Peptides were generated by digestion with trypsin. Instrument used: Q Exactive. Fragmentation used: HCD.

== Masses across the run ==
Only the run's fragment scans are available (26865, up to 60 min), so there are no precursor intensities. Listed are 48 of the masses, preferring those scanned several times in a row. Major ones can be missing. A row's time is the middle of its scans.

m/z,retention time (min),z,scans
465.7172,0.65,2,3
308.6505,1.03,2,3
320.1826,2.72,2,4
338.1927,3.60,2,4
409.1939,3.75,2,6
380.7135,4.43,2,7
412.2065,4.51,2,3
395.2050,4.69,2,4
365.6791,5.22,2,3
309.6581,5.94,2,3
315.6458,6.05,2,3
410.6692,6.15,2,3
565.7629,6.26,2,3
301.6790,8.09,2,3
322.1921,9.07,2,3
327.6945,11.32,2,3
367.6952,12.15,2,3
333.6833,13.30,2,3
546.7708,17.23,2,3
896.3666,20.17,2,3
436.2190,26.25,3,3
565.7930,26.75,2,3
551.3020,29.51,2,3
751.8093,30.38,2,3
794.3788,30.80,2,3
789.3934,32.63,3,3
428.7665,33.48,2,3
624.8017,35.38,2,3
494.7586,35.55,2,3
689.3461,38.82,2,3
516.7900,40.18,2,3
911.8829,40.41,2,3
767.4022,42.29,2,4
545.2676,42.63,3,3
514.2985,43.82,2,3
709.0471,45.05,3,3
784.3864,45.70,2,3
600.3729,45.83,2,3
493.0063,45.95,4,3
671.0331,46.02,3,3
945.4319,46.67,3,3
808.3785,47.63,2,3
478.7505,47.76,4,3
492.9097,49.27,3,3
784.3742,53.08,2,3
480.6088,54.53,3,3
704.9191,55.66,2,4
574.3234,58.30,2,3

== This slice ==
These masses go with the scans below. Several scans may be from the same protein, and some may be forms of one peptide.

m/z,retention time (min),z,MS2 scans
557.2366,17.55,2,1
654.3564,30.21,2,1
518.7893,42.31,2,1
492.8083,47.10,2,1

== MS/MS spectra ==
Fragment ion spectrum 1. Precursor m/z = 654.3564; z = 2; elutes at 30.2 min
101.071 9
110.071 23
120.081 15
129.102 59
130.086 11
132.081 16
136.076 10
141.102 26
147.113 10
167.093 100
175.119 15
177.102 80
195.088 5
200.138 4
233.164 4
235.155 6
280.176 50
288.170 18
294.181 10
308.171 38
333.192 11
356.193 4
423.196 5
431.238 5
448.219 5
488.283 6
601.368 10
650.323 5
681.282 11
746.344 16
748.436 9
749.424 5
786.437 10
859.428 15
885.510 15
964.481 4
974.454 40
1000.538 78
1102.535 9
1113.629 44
Matched peaks: 175.119: y1 +R, 786.437: y7, 885.510: y8 +V, 1000.538: y9 +D, 1113.629: y10 +I, 308.171: b2 +H(cam)I, 423.196: b3 +D, 650.323: b5 +VQ, 356.193: y3-NH3, 167.093: a1, 280.176: a2, 101.071: immonium Q, 110.071: immonium H
First choice: H(cam)IDVQVVSPTR (leaning, 80%); else (cam)-HIDVQVVSPTR (doubtful, 10%)
The doubt is over which residue is modified.

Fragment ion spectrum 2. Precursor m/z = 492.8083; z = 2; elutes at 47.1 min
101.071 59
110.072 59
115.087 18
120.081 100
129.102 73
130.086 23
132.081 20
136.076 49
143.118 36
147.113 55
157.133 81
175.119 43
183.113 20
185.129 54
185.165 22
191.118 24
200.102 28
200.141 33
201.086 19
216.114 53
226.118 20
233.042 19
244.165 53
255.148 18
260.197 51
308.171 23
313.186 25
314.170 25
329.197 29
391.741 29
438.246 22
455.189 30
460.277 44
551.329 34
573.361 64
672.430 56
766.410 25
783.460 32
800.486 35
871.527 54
Matched peaks: 147.113: y1 +K, 260.197: y2 +L, 460.277: y4 +AE, 573.361: y5 +L, 672.430: y6 +V, 800.486: y7 +Q, 871.527: y8 +A, 185.129: b2 +IA, 313.186: b3 +Q, 129.102: y1-H2O, 130.086: y1-NH3, 783.460: y7-NH3, 391.741: y7-H2O++, 157.133: a2, 314.170: internal LAE, 101.071: immonium Q
First choice: IAQVLAELK (confident, 99%)

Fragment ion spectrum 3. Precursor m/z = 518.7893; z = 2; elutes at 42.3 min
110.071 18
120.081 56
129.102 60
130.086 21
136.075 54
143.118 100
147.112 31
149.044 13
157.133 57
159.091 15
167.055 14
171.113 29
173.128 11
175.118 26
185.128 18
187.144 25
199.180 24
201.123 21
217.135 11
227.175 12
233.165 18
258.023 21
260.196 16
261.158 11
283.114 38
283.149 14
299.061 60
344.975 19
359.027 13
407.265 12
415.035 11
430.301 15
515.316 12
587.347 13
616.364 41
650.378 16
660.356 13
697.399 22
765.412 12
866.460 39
Matched peaks: 147.112: y1 +K, 260.196: y2 +L, 407.265: y3 +F, 765.412: y7, 866.460: y8 +T, 171.113: b2 +AV, 129.102: y1-H2O, 130.086: y1-NH3, 143.118: a2, 120.081: immonium F
First choice: AVTDTAAFLK (confident, 99%)

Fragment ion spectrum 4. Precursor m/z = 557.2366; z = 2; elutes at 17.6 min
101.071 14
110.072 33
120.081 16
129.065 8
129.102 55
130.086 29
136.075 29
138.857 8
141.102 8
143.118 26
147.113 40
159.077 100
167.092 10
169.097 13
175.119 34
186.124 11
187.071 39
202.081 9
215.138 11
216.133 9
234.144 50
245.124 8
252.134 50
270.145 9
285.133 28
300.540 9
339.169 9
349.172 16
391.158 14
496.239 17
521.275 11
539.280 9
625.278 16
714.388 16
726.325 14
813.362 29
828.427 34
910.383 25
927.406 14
Matched peaks: 147.113: y1 +K, 234.144: y2 +S, 349.172: y3 +D, 496.239: y4 +F, 625.278: y5 +E, 726.325: y6 +T, 813.362: y7 +S, 927.406: y8 +N, 187.071: b2 +DA, 129.102: y1-H2O, 130.086: y1-NH3, 216.133: y2-H2O, 910.383: y8-NH3, 159.077: a2, 202.081: internal NS, 120.081: immonium F
First choice: DANSTEFDSK (confident, 99%)

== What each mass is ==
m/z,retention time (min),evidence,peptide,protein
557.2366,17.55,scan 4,DANSTEFDSK,-
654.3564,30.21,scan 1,H(cam)IDVQVVSPTR (site uncertain),-
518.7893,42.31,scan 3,AVTDTAAFLK,-
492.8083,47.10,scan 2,IAQVLAELK,Ap2b1 (or a close relative)